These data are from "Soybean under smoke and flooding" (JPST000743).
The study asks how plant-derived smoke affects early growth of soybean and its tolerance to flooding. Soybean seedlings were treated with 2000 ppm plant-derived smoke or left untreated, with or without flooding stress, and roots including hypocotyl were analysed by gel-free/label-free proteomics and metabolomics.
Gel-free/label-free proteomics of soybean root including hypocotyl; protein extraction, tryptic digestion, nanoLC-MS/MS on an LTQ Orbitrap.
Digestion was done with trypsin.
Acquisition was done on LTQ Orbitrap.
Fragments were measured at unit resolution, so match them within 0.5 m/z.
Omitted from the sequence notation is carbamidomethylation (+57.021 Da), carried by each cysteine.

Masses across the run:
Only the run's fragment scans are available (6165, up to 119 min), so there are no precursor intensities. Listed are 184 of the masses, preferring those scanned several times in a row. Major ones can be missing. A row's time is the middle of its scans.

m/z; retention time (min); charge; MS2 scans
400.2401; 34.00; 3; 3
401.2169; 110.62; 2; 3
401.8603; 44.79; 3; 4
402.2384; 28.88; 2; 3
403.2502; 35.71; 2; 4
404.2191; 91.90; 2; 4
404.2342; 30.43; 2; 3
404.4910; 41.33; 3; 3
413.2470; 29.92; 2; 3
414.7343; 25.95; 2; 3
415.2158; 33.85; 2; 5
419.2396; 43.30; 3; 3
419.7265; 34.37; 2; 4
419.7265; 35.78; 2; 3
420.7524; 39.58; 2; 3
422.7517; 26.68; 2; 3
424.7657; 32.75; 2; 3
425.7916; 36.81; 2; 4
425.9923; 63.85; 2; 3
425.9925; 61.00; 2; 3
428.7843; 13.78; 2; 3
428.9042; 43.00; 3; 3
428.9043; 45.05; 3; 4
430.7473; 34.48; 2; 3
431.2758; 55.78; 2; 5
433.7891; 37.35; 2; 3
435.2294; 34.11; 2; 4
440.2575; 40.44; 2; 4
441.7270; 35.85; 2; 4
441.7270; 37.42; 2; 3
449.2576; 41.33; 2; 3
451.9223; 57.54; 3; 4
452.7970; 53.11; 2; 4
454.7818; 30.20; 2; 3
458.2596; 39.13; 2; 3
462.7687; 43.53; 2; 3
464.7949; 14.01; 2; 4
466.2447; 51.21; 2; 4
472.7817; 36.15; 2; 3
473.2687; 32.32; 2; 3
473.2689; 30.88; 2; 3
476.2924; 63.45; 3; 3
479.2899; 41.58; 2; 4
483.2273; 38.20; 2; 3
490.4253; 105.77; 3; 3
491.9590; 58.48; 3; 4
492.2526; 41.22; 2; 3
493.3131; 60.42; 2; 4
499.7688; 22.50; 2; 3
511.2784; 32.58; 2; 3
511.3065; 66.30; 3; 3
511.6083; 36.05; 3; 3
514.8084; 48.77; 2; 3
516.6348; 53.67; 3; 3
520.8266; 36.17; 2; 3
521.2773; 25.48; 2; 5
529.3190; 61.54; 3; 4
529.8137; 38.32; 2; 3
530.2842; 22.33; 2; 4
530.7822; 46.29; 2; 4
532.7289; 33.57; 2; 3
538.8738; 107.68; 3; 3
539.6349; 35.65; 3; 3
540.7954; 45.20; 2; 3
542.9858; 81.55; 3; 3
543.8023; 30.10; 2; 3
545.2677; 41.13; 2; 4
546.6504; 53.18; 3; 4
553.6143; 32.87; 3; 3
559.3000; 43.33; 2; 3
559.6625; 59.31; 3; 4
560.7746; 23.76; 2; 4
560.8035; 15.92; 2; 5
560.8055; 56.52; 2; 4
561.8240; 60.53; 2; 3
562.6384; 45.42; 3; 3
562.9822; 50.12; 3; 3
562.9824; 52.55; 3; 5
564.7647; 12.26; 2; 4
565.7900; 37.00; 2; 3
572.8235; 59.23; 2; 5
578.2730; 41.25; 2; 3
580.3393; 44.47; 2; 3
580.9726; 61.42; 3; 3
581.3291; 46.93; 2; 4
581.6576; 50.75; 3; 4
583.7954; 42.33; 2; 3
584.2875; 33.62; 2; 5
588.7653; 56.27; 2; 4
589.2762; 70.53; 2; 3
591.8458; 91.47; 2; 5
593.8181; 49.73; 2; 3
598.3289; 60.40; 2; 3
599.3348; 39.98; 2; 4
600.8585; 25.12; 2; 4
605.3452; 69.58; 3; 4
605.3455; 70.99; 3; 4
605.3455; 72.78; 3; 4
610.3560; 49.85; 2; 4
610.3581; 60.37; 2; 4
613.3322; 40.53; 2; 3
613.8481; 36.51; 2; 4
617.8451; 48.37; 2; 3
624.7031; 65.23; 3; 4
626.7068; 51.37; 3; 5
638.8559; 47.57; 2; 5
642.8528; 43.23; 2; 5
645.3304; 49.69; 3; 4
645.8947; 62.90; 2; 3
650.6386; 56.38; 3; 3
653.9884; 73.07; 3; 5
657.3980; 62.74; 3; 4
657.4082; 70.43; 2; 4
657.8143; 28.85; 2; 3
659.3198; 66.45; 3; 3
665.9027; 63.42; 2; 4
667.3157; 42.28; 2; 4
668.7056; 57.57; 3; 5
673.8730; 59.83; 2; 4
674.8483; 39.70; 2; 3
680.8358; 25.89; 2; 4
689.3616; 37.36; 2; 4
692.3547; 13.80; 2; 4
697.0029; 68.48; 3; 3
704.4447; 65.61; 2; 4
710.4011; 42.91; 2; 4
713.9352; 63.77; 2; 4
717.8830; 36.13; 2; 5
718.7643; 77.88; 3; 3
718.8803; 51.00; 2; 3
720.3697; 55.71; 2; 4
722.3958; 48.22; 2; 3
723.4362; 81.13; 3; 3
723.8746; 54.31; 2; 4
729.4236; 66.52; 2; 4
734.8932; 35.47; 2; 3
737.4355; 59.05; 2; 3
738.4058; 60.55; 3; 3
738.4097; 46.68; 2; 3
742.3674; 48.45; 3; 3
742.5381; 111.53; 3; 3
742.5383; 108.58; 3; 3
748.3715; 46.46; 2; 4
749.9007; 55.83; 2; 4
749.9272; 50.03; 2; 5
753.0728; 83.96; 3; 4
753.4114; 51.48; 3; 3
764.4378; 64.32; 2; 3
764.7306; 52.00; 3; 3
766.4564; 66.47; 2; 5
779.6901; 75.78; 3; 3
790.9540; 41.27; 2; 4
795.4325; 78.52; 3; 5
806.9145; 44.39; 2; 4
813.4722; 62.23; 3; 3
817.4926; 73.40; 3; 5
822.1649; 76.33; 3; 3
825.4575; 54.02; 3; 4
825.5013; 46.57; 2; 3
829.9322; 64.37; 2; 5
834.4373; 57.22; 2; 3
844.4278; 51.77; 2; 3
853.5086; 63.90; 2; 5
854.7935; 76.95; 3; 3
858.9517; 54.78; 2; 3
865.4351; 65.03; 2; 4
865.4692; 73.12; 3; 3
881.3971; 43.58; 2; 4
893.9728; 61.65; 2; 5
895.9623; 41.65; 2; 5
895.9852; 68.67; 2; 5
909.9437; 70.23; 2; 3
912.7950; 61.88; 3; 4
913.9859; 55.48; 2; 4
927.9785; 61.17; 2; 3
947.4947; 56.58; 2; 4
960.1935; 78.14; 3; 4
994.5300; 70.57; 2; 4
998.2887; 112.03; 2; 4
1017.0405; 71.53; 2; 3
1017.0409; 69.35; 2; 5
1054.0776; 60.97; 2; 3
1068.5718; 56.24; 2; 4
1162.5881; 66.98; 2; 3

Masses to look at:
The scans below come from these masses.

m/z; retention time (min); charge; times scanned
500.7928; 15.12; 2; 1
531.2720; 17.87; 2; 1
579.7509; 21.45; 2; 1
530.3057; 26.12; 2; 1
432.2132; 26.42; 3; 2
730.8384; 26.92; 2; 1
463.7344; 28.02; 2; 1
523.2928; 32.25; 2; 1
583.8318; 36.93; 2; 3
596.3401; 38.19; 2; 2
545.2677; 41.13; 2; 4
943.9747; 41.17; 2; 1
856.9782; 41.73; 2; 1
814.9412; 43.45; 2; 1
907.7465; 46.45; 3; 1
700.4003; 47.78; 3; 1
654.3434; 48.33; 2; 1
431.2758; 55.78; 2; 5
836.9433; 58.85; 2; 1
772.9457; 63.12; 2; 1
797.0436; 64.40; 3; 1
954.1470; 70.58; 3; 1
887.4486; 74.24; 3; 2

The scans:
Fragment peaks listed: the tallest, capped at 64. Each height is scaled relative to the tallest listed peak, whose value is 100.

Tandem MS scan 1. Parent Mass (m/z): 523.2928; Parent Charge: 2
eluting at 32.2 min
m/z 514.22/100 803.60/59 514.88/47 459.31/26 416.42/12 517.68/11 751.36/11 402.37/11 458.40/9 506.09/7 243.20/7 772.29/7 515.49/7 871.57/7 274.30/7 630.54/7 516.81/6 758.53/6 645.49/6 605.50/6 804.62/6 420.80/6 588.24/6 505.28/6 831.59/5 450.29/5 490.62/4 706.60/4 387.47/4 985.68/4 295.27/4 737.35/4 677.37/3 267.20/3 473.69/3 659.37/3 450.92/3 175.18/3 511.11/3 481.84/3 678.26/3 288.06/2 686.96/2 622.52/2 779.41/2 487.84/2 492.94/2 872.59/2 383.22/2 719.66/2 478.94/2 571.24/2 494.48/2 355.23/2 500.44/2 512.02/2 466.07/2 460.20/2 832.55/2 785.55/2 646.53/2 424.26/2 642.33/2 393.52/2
Fragment matches: 175.18 = y1+; 243.20 = b3+; 274.30 = y2+; 387.47 = y3+; 402.37 = y7++; 424.26 = b5-NH3+; 458.40 = y4+; 459.31 = y8++; 487.84 = y9++; 514.22 = prec-H2O++; 605.50 = y5+; 642.33 = b7-NH3+; 659.37 = b7+; 706.60 = y6+; 785.55 = y7-H2O+; 803.60 = y7+; 804.62 = y7+ isotope; 871.57 = b9+; 872.59 = b9+ isotope
Best match: AGNPTFALVR 0.99

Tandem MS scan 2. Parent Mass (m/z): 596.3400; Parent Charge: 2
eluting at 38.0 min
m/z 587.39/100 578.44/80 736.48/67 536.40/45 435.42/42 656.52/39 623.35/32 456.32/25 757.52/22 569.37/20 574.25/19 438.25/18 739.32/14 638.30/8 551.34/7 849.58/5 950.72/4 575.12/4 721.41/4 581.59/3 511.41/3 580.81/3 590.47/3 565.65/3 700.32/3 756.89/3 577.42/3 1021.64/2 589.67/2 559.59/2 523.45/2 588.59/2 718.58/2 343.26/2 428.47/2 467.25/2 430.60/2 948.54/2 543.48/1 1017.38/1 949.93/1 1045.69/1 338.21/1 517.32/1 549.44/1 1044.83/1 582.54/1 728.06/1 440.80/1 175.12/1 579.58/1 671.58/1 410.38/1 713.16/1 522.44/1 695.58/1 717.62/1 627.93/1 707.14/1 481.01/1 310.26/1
Fragment matches: 343.26 = b4+; 435.42 = y3+; 438.25 = b5-H2O+; 456.32 = b5+; 511.41 = y9++; 536.40 = y4+; 551.34 = b6-H2O+; 569.37 = b6+; 587.39 = prec-H2O++; 623.35 = y5+; 656.52 = b7+; 718.58 = y6-H2O+; 736.48 = y6+; 757.52 = b8+; 849.58 = y7+; 950.72 = y8+; 1021.64 = y9+
Best match: GIATIISTPYR 0.99

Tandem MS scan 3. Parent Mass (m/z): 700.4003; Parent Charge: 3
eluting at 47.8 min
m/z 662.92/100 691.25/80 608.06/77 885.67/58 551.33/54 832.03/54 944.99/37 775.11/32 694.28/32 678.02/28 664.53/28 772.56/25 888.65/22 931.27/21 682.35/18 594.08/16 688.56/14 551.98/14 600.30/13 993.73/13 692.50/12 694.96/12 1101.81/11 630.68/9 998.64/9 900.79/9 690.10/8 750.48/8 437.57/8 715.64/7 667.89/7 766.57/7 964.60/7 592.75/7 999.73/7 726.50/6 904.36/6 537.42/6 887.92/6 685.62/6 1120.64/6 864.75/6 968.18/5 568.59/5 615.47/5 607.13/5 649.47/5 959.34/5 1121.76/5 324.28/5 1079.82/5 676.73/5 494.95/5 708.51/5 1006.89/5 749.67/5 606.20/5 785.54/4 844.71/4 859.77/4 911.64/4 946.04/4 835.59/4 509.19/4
Fragment matches: 324.28 = b3+; 437.57 = b4+; 551.33 = b10++ or b5+; 568.59 = y11++; 600.30 = y6+; 608.06 = b11++; 630.68 = y18+++ or b6-H2O+; 662.92 = y19+++; 664.53 = b12++; 715.64 = y7+; 726.50 = y14++; 750.48 = b14++; 772.56 = y8+; 775.11 = y15++; 832.03 = y16++; 885.67 = y9+; 888.65 = y17++; 944.99 = y18++; 964.60 = b9+; 993.73 = y19++; 998.64 = y10+; 999.73 = y10+ isotope; 1101.81 = b10+
Best match: IPIINPSTQHIIGDIPAATK 0.99

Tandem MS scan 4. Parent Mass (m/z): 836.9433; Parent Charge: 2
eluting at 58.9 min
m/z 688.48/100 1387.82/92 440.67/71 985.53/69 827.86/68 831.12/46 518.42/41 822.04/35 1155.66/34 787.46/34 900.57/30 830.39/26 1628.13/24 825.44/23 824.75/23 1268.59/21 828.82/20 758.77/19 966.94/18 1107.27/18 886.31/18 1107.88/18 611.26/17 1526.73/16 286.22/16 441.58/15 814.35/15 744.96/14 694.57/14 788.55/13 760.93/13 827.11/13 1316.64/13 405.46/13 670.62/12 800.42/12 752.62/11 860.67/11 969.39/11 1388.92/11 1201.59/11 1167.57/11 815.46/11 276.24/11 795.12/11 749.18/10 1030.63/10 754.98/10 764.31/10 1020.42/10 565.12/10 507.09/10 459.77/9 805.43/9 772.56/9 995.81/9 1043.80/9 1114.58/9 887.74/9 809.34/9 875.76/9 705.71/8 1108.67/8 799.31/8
Fragment matches: 276.24 = y2+; 286.22 = b2+; 405.46 = y3+; 518.42 = y4+; 688.48 = y6+; 694.57 = y13++; 787.46 = y7+; 788.55 = y7+ isotope; 827.86 = prec-H2O++; 886.31 = b8+; 900.57 = y8+; 985.53 = b9+; 1114.58 = y10+; 1155.66 = b11+; 1201.59 = y11+; 1268.59 = b12+; 1316.64 = y12+; 1387.82 = y13+; 1388.92 = y13+ isotope; 1526.73 = b14+
Best match: WVADSDVIVGILEEK 0.85; alternatively WVADSDVIVGLLEEK 0.10

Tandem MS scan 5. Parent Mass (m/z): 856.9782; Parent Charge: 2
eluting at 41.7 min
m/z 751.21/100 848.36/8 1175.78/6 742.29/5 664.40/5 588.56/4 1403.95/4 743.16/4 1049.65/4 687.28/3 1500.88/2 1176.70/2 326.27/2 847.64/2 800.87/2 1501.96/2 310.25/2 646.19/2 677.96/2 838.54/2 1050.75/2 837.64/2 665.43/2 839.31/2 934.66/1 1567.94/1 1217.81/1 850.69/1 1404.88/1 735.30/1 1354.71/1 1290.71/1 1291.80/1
Fragment matches: 588.56 = y9++; 664.40 = y5+; 665.43 = y5+ isotope; 751.21 = y12++; 848.36 = prec-H2O++; 1049.65 = b9+; 1050.75 = b9+ isotope; 1175.78 = y9+; 1176.70 = y9+ isotope; 1217.81 = b11+; 1500.88 = y12+; 1501.96 = y12+ isotope
Best match: LVPIDLQNRPAWYK 0.99

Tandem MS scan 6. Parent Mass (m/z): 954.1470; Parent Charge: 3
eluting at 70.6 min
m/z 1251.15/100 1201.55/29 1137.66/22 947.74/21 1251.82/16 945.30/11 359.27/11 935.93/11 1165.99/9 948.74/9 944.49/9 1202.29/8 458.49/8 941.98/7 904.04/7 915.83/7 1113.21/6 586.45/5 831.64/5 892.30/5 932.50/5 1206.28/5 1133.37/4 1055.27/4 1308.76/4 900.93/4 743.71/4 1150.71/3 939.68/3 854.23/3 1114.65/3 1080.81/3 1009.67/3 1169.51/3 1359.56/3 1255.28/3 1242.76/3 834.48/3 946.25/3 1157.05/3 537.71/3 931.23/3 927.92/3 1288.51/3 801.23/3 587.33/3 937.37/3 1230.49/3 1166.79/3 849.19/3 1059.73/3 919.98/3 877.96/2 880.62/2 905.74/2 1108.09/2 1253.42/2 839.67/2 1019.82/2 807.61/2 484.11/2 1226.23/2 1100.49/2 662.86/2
Fragment matches: 359.27 = y3+; 458.49 = y4+; 586.45 = y6+; 587.33 = y6+ isotope; 1137.66 = b20++; 1165.99 = b21++; 1201.55 = b22++ or y12-NH3+; 1251.15 = b23++
Best match: YIPSNTFSLYDQVLDTTAMLGAVPSR as its M+1 isotope 0.60

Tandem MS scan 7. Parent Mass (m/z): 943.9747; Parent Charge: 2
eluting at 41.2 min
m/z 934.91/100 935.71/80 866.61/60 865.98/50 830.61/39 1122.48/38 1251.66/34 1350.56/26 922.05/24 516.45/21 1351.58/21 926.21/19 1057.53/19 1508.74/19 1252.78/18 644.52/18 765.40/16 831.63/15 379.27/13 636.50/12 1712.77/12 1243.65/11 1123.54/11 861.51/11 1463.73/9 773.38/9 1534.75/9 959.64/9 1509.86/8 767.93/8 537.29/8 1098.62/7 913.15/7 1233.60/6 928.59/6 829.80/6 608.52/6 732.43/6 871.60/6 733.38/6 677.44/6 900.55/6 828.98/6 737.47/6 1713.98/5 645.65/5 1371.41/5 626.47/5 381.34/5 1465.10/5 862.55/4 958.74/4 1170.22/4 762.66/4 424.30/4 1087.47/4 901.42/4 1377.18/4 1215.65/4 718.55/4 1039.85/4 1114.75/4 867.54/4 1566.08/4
Fragment matches: 379.27 = y3+; 424.30 = b5+; 516.45 = y4+; 537.29 = b6+; 608.52 = a7+; 636.50 = b7+; 644.52 = y5+; 645.65 = y5+ isotope; 732.43 = y12++; 737.47 = a8+; 765.40 = b8+; 767.93 = y13++; 773.38 = y6+; 830.61 = y7+; 831.63 = y7+ isotope; 865.98 = y15++; 900.55 = a9+; 928.59 = b9+; 934.91 = prec-H2O++; 959.64 = y8+; 1057.53 = b10+; 1114.75 = b11+; 1122.48 = y9+; 1123.54 = y9+ isotope; 1215.65 = a12+; 1233.60 = y10-H2O+; 1243.65 = b12+; 1251.66 = y10+; 1252.78 = y10+ isotope; 1350.56 = y11+; 1351.58 = y11+ isotope; 1463.73 = y12+; 1508.74 = b14+; 1509.86 = b14+ isotope; 1534.75 = y13+; 1712.77 = b16+
Best match: GVPVALVEYEGEQHGFR 0.99

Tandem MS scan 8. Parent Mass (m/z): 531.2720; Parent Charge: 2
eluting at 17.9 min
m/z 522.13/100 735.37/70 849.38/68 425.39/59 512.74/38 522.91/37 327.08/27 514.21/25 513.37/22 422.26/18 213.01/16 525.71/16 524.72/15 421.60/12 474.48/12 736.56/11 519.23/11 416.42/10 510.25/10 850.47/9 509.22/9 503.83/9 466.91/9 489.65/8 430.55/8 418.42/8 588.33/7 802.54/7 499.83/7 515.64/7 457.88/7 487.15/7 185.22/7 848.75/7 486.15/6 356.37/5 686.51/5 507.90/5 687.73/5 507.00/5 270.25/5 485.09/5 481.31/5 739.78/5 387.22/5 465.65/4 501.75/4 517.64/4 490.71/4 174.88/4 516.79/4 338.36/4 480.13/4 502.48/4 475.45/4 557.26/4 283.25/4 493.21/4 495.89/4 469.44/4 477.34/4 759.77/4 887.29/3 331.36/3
Fragment matches: 174.88 = y1+; 213.01 = b2+; 327.08 = b3+; 425.39 = y7++; 522.13 = prec-H2O++; 735.37 = y6+; 736.56 = y6+ isotope; 849.38 = y7+; 850.47 = y7+ isotope; 887.29 = b8+
Best match: VLNPDNAYR 0.95

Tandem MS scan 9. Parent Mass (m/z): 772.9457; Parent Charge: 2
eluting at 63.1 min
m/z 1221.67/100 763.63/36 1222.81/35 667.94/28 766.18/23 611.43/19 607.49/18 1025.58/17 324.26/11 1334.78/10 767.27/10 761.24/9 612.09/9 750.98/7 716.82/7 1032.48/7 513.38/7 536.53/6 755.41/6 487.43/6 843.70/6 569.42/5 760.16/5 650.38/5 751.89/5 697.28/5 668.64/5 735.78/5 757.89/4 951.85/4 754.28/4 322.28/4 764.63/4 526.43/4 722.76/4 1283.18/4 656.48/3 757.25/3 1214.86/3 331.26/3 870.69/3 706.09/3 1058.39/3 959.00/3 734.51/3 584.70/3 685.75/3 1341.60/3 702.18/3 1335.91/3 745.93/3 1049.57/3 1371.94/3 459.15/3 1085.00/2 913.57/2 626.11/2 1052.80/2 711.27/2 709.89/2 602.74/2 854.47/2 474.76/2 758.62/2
Fragment matches: 324.26 = b3+; 331.26 = y3+; 487.43 = y5+; 513.38 = y9++; 611.43 = y11++; 650.38 = y6+; 667.94 = y12++; 1025.58 = y9+; 1214.86 = b11+; 1221.67 = y11+; 1222.81 = y11+ isotope; 1334.78 = y12+; 1335.91 = y12+ isotope
Best match: IPIPVFDLYGVGVR 0.99

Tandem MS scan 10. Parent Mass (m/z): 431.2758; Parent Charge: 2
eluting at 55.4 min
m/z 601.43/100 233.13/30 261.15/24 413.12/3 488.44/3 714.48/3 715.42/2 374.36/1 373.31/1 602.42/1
Fragment matches: 233.13 = a2+; 261.15 = y2+ or b2+; 488.44 = b4+; 601.43 = y5+; 602.42 = y5+ isotope; 714.48 = b6+
Best match: LFVKILE 0.30; alternatively LFVKLLE 0.30; alternatively IFVKLLE 0.30; alternatively FILDLLK 0.05

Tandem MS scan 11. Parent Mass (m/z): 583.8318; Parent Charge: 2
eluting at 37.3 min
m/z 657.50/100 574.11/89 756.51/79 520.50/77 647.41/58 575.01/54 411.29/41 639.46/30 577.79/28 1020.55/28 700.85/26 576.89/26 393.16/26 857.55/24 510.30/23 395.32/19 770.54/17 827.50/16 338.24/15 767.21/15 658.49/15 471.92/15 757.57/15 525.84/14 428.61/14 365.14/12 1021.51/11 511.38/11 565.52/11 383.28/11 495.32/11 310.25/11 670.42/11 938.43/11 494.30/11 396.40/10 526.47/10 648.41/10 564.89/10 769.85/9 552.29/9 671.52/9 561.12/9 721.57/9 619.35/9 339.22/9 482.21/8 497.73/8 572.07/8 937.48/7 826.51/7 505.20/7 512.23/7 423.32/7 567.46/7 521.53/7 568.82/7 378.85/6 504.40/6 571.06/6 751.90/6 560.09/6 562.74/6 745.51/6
Fragment matches: 310.25 = y2+; 378.85 = y6++; 383.28 = a4+; 411.29 = b4+; 423.32 = y3+; 471.92 = y8++; 510.30 = b5+; 520.50 = y4+; 521.53 = y4+ isotope; 647.41 = b6+; 648.41 = b6+ isotope; 657.50 = y5+; 658.49 = y5+ isotope; 756.51 = y6+; 757.57 = y6+ isotope; 857.55 = b8+; 1020.55 = b9+; 1021.51 = b9+ isotope
Best match: (pyro)-QLSVVHPIYK 0.99

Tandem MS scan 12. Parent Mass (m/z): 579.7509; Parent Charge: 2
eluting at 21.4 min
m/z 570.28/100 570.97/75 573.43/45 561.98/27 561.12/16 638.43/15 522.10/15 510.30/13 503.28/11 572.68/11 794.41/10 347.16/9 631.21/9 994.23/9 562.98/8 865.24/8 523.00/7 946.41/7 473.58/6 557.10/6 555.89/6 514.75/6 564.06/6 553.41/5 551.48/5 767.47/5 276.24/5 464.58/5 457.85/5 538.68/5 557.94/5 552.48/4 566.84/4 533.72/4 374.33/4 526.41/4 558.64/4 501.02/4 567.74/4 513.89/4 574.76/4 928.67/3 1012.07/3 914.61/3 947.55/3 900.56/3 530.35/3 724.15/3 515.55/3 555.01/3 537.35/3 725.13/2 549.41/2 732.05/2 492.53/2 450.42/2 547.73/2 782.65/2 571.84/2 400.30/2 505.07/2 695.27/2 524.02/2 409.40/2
Fragment matches: 276.24 = y2+; 347.16 = y3+; 503.28 = b4-H2O+; 510.30 = y4+; 570.28 = prec-H2O++; 631.21 = b5-H2O+; 638.43 = y5+; 767.47 = y6+; 794.41 = b6-H2O+; 994.23 = b8-H2O+
Best match: EDFEQYAEK 0.99

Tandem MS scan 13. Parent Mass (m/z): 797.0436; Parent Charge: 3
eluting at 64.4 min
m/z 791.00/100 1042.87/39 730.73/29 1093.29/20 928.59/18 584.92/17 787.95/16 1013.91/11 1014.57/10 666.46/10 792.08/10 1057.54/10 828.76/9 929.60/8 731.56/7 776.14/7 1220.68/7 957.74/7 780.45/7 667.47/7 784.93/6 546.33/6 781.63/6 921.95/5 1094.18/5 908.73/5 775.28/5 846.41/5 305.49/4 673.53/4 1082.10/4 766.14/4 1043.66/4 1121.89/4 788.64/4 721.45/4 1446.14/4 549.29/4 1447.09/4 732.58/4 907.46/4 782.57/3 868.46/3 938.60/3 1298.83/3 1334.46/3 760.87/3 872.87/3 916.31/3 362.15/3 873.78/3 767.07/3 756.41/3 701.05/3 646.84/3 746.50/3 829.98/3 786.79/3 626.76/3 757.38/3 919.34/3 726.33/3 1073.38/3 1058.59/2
Fragment matches: no assignments
Best match: no confident match

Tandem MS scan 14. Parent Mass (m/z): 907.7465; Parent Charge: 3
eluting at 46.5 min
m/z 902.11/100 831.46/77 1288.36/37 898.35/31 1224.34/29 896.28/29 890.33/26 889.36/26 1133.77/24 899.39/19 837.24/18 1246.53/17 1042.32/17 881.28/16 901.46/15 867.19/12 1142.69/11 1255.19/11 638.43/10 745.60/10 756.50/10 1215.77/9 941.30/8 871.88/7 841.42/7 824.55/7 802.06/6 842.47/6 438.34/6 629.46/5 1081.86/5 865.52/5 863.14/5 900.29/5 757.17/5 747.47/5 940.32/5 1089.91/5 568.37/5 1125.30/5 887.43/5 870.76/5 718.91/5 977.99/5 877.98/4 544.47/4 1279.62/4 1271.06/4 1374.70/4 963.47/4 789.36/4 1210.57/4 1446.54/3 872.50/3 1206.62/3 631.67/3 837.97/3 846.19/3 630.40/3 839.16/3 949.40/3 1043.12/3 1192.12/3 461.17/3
Fragment matches: 438.34 = y4+; 544.47 = b5+; 638.43 = y6+; 756.50 = b14++ or y16-H2O++; 824.55 = y8+; 881.28 = y9+; 902.11 = prec-H2O+++; 949.40 = b19++; 963.47 = b8+; 977.99 = b20++; 1042.32 = b21++; 1133.77 = b23-H2O++; 1142.69 = b23++; 1206.62 = y24++; 1210.57 = y13+; 1224.34 = b24++; 1246.53 = y25-NH3++ or y25-H2O++; 1255.19 = y25++; 1288.36 = b26++
Best match: VIPSFMCQGGDFTAGNGTGGESIYGAK 0.90

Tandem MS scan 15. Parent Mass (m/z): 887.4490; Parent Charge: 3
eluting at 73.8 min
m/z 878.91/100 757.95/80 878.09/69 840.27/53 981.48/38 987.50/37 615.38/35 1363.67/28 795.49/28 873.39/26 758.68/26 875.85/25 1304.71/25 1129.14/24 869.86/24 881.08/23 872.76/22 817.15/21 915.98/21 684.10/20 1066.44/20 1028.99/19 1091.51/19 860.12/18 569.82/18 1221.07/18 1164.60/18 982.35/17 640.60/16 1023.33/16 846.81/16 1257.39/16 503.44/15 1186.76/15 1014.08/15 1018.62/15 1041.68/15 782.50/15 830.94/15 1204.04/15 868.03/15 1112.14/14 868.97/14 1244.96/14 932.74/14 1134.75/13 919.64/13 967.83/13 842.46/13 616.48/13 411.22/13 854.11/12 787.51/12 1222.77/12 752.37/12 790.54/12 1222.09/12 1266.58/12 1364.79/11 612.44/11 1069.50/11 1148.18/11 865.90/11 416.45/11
Fragment matches: no assignments
Best match: no peptide assigned

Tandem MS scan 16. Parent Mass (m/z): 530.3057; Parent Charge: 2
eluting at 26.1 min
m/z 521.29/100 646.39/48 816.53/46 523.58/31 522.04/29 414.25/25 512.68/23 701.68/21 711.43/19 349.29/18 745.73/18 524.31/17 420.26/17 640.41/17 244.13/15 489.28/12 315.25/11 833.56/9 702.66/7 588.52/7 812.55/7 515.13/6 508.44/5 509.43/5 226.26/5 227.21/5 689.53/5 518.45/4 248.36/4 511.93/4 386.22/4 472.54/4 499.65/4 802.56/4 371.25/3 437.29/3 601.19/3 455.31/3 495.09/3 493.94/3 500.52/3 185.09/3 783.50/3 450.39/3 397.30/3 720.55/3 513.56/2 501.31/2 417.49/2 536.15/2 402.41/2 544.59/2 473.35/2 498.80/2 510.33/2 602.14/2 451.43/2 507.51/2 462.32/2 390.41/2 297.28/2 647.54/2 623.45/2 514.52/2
Fragment matches: 244.13 = b2+; 315.25 = b3+; 349.29 = y3+; 386.22 = a4+; 397.30 = b4-NH3+; 414.25 = b4+; 420.26 = y4+; 521.29 = prec-H2O++; 623.45 = b6-NH3+; 640.41 = b6+; 646.39 = y6+; 647.54 = y6+ isotope; 711.43 = b7+; 812.55 = b8+; 816.53 = y8+
Best match: DQAVLLATTK 0.99

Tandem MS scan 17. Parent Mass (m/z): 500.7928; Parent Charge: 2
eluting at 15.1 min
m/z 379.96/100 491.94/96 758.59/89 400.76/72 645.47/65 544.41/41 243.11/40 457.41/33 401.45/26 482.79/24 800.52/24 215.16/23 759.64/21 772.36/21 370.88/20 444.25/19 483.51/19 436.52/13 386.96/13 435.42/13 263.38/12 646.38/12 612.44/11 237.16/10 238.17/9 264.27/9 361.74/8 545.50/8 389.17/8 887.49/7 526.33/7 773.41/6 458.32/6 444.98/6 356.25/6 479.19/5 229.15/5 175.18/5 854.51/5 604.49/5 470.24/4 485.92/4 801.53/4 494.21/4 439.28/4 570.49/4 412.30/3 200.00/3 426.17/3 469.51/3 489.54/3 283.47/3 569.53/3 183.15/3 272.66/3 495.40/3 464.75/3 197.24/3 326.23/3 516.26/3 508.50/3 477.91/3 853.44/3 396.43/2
Fragment matches: 175.18 = y1+; 215.16 = a2+; 243.11 = b2+; 356.25 = b3+; 370.88 = y7-H2O++; 379.96 = y7++; 435.42 = y8-H2O++; 457.41 = y4+; 458.32 = y4+ isotope; 491.94 = prec-H2O++; 544.41 = y5+; 545.50 = y5+ isotope; 645.47 = y6+; 646.38 = y6+ isotope; 758.59 = y7+; 759.64 = y7+ isotope
Best match: IELTSPGKR 0.99

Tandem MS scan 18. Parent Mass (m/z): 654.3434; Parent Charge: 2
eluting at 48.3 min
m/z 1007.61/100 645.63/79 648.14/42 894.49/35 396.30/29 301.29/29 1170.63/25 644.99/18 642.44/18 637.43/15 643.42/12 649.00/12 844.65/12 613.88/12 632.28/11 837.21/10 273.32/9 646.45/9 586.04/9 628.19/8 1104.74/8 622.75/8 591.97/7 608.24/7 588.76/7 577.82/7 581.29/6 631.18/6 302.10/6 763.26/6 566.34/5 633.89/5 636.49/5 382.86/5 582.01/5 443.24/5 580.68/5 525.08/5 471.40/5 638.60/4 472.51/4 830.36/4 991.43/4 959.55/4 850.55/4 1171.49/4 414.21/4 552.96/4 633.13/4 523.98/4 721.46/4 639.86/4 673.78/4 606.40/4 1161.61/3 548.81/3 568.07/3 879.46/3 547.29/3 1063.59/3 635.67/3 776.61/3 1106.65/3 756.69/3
Fragment matches: 273.32 = a2+; 301.29 = b2+; 396.30 = b3-H2O+; 414.21 = b3+; 443.24 = a4+; 471.40 = b4+; 586.04 = y10++; 645.63 = prec-H2O++; 837.21 = y7+; 844.65 = b7+; 894.49 = y8+; 991.43 = b8+; 1007.61 = y9+; 1104.74 = b9+; 1161.61 = b10+; 1170.63 = y10+; 1171.49 = y10+ isotope
Best match: HYIGPFEFIGK 0.99

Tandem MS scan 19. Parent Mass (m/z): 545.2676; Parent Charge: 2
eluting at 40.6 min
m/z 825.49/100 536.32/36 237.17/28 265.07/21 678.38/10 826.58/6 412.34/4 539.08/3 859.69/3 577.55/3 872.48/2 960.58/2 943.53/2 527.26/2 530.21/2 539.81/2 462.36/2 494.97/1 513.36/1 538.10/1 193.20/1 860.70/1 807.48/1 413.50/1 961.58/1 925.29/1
Fragment matches: 237.17 = a2+; 265.07 = b2+; 412.34 = b3+; 413.50 = b3+ isotope; 513.36 = b4+; 536.32 = prec-H2O++; 577.55 = y5+; 678.38 = y6+; 807.48 = y7-H2O+; 825.49 = y7+; 826.58 = y7+ isotope; 872.48 = b7+; 943.53 = b8+
Best match: TYFTDMLAK 0.99

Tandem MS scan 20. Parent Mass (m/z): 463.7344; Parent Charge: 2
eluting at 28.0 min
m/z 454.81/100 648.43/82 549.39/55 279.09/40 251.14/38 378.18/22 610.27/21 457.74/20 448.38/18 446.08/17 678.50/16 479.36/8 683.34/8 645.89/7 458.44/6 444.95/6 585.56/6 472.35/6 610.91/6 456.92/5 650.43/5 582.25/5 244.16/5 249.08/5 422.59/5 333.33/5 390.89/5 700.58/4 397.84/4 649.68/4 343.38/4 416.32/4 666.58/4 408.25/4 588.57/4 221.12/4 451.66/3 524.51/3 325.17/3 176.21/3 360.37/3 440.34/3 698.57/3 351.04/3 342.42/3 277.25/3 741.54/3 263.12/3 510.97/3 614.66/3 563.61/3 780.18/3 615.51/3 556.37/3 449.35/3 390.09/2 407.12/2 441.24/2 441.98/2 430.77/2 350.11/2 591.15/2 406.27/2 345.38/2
Fragment matches: 244.16 = y2+; 251.14 = a2+; 279.09 = b2+; 378.18 = b3+; 448.38 = y4+; 449.35 = y4+ isotope; 454.81 = prec-H2O++; 479.36 = b4+; 549.39 = y5+; 648.43 = y6+; 683.34 = b6+
Best match: DYVTGFPK 0.99

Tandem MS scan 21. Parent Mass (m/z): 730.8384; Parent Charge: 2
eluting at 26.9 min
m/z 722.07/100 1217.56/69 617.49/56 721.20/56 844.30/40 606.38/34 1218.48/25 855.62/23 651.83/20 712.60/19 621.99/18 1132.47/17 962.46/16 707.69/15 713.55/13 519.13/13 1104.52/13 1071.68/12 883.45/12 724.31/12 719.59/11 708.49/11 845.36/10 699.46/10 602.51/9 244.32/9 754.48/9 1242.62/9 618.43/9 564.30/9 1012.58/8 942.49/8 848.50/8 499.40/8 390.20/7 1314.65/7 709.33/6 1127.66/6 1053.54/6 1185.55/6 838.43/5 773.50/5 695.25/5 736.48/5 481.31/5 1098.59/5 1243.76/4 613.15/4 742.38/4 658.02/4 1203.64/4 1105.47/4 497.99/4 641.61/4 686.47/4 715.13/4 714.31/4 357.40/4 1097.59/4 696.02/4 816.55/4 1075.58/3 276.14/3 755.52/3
Fragment matches: 244.32 = y2+; 357.40 = y3+; 564.30 = y9++; 617.49 = y5+; 618.43 = y5+ isotope; 621.99 = y10++; 722.07 = prec-H2O++; 736.48 = y6-H2O+; 754.48 = y6+; 755.52 = y6+ isotope; 844.30 = b7+; 845.36 = b7+ isotope; 883.45 = y7+; 1012.58 = y8+; 1104.52 = b9+; 1105.47 = b9+ isotope; 1127.66 = y9+; 1217.56 = b10+; 1218.48 = b10+ isotope; 1242.62 = y10+; 1243.76 = y10+ isotope; 1314.65 = b11+
Best match: AFDDEEHPYLPK 0.99

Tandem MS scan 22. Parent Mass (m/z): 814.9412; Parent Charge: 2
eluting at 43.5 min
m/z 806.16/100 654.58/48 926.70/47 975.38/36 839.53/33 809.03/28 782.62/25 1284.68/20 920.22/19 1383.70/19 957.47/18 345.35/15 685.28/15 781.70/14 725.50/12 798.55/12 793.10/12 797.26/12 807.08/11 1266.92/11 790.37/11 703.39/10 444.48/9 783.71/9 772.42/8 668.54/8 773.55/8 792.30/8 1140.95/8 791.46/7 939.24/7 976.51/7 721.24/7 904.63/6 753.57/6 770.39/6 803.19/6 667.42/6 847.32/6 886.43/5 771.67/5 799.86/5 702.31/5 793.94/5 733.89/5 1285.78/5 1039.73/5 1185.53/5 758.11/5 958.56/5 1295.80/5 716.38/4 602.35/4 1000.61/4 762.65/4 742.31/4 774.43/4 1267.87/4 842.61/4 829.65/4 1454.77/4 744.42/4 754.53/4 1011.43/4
Fragment matches: 345.35 = y3+; 444.48 = y4+; 654.58 = y6+; 685.28 = b6-H2O+; 703.39 = b6+; 725.50 = y7+; 771.67 = y15++; 772.42 = b7-H2O+; 782.62 = y8+; 783.71 = y8+ isotope; 790.37 = b7+; 791.46 = b7+ isotope; 806.16 = prec-H2O++; 839.53 = y9+; 847.32 = b8+; 886.43 = b9-H2O+; 904.63 = b9+; 926.70 = y10+; 957.47 = b10-H2O+; 975.38 = b10+; 976.51 = b10+ isotope; 1039.73 = y11+; 1185.53 = b12+; 1284.68 = b13+; 1285.78 = b13+ isotope; 1383.70 = b14+; 1454.77 = b15+
Best match: STWNTLSGGAPLVVAR 0.99

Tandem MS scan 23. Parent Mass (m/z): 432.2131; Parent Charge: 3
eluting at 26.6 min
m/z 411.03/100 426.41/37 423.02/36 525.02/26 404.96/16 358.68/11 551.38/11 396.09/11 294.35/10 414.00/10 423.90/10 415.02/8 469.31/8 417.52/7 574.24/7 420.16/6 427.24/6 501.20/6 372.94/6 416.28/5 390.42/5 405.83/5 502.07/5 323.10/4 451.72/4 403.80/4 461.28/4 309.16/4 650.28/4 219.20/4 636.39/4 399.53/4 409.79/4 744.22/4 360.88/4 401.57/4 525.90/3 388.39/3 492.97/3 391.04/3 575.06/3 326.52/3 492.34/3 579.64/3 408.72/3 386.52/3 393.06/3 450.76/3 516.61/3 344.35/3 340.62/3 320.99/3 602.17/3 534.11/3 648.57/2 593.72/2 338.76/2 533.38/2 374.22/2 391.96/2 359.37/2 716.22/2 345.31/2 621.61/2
Fragment matches: no assignments
Best match: not identified

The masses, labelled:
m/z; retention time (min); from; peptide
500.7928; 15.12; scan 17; IELTSPGKR
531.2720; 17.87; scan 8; VLNPDNAYR
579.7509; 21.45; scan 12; EDFEQYAEK
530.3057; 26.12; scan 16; DQAVLLATTK
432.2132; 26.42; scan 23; unlabelled
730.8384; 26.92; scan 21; AFDDEEHPYLPK
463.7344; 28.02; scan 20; DYVTGFPK
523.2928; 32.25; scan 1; AGNPTFALVR
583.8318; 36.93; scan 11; (pyro)-QLSVVHPIYK
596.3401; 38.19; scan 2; GIATIISTPYR
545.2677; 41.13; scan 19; TYFTDMLAK
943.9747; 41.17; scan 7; GVPVALVEYEGEQHGFR
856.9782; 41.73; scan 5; LVPIDLQNRPAWYK
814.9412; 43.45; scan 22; STWNTLSGGAPLVVAR
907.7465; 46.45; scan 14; VIPSFMCQGGDFTAGNGTGGESIYGAK
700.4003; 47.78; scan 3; IPIINPSTQHIIGDIPAATK
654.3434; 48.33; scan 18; HYIGPFEFIGK
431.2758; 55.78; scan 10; LFVKILE (I or L uncertain)
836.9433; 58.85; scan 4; WVADSDVIVGILEEK
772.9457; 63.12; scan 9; IPIPVFDLYGVGVR
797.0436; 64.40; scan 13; unlabelled
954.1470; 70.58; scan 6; YIPSNTFSLYDQVLDTTAMLGAVPSR as its M+1 isotope (uncertain)
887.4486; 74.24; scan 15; unlabelled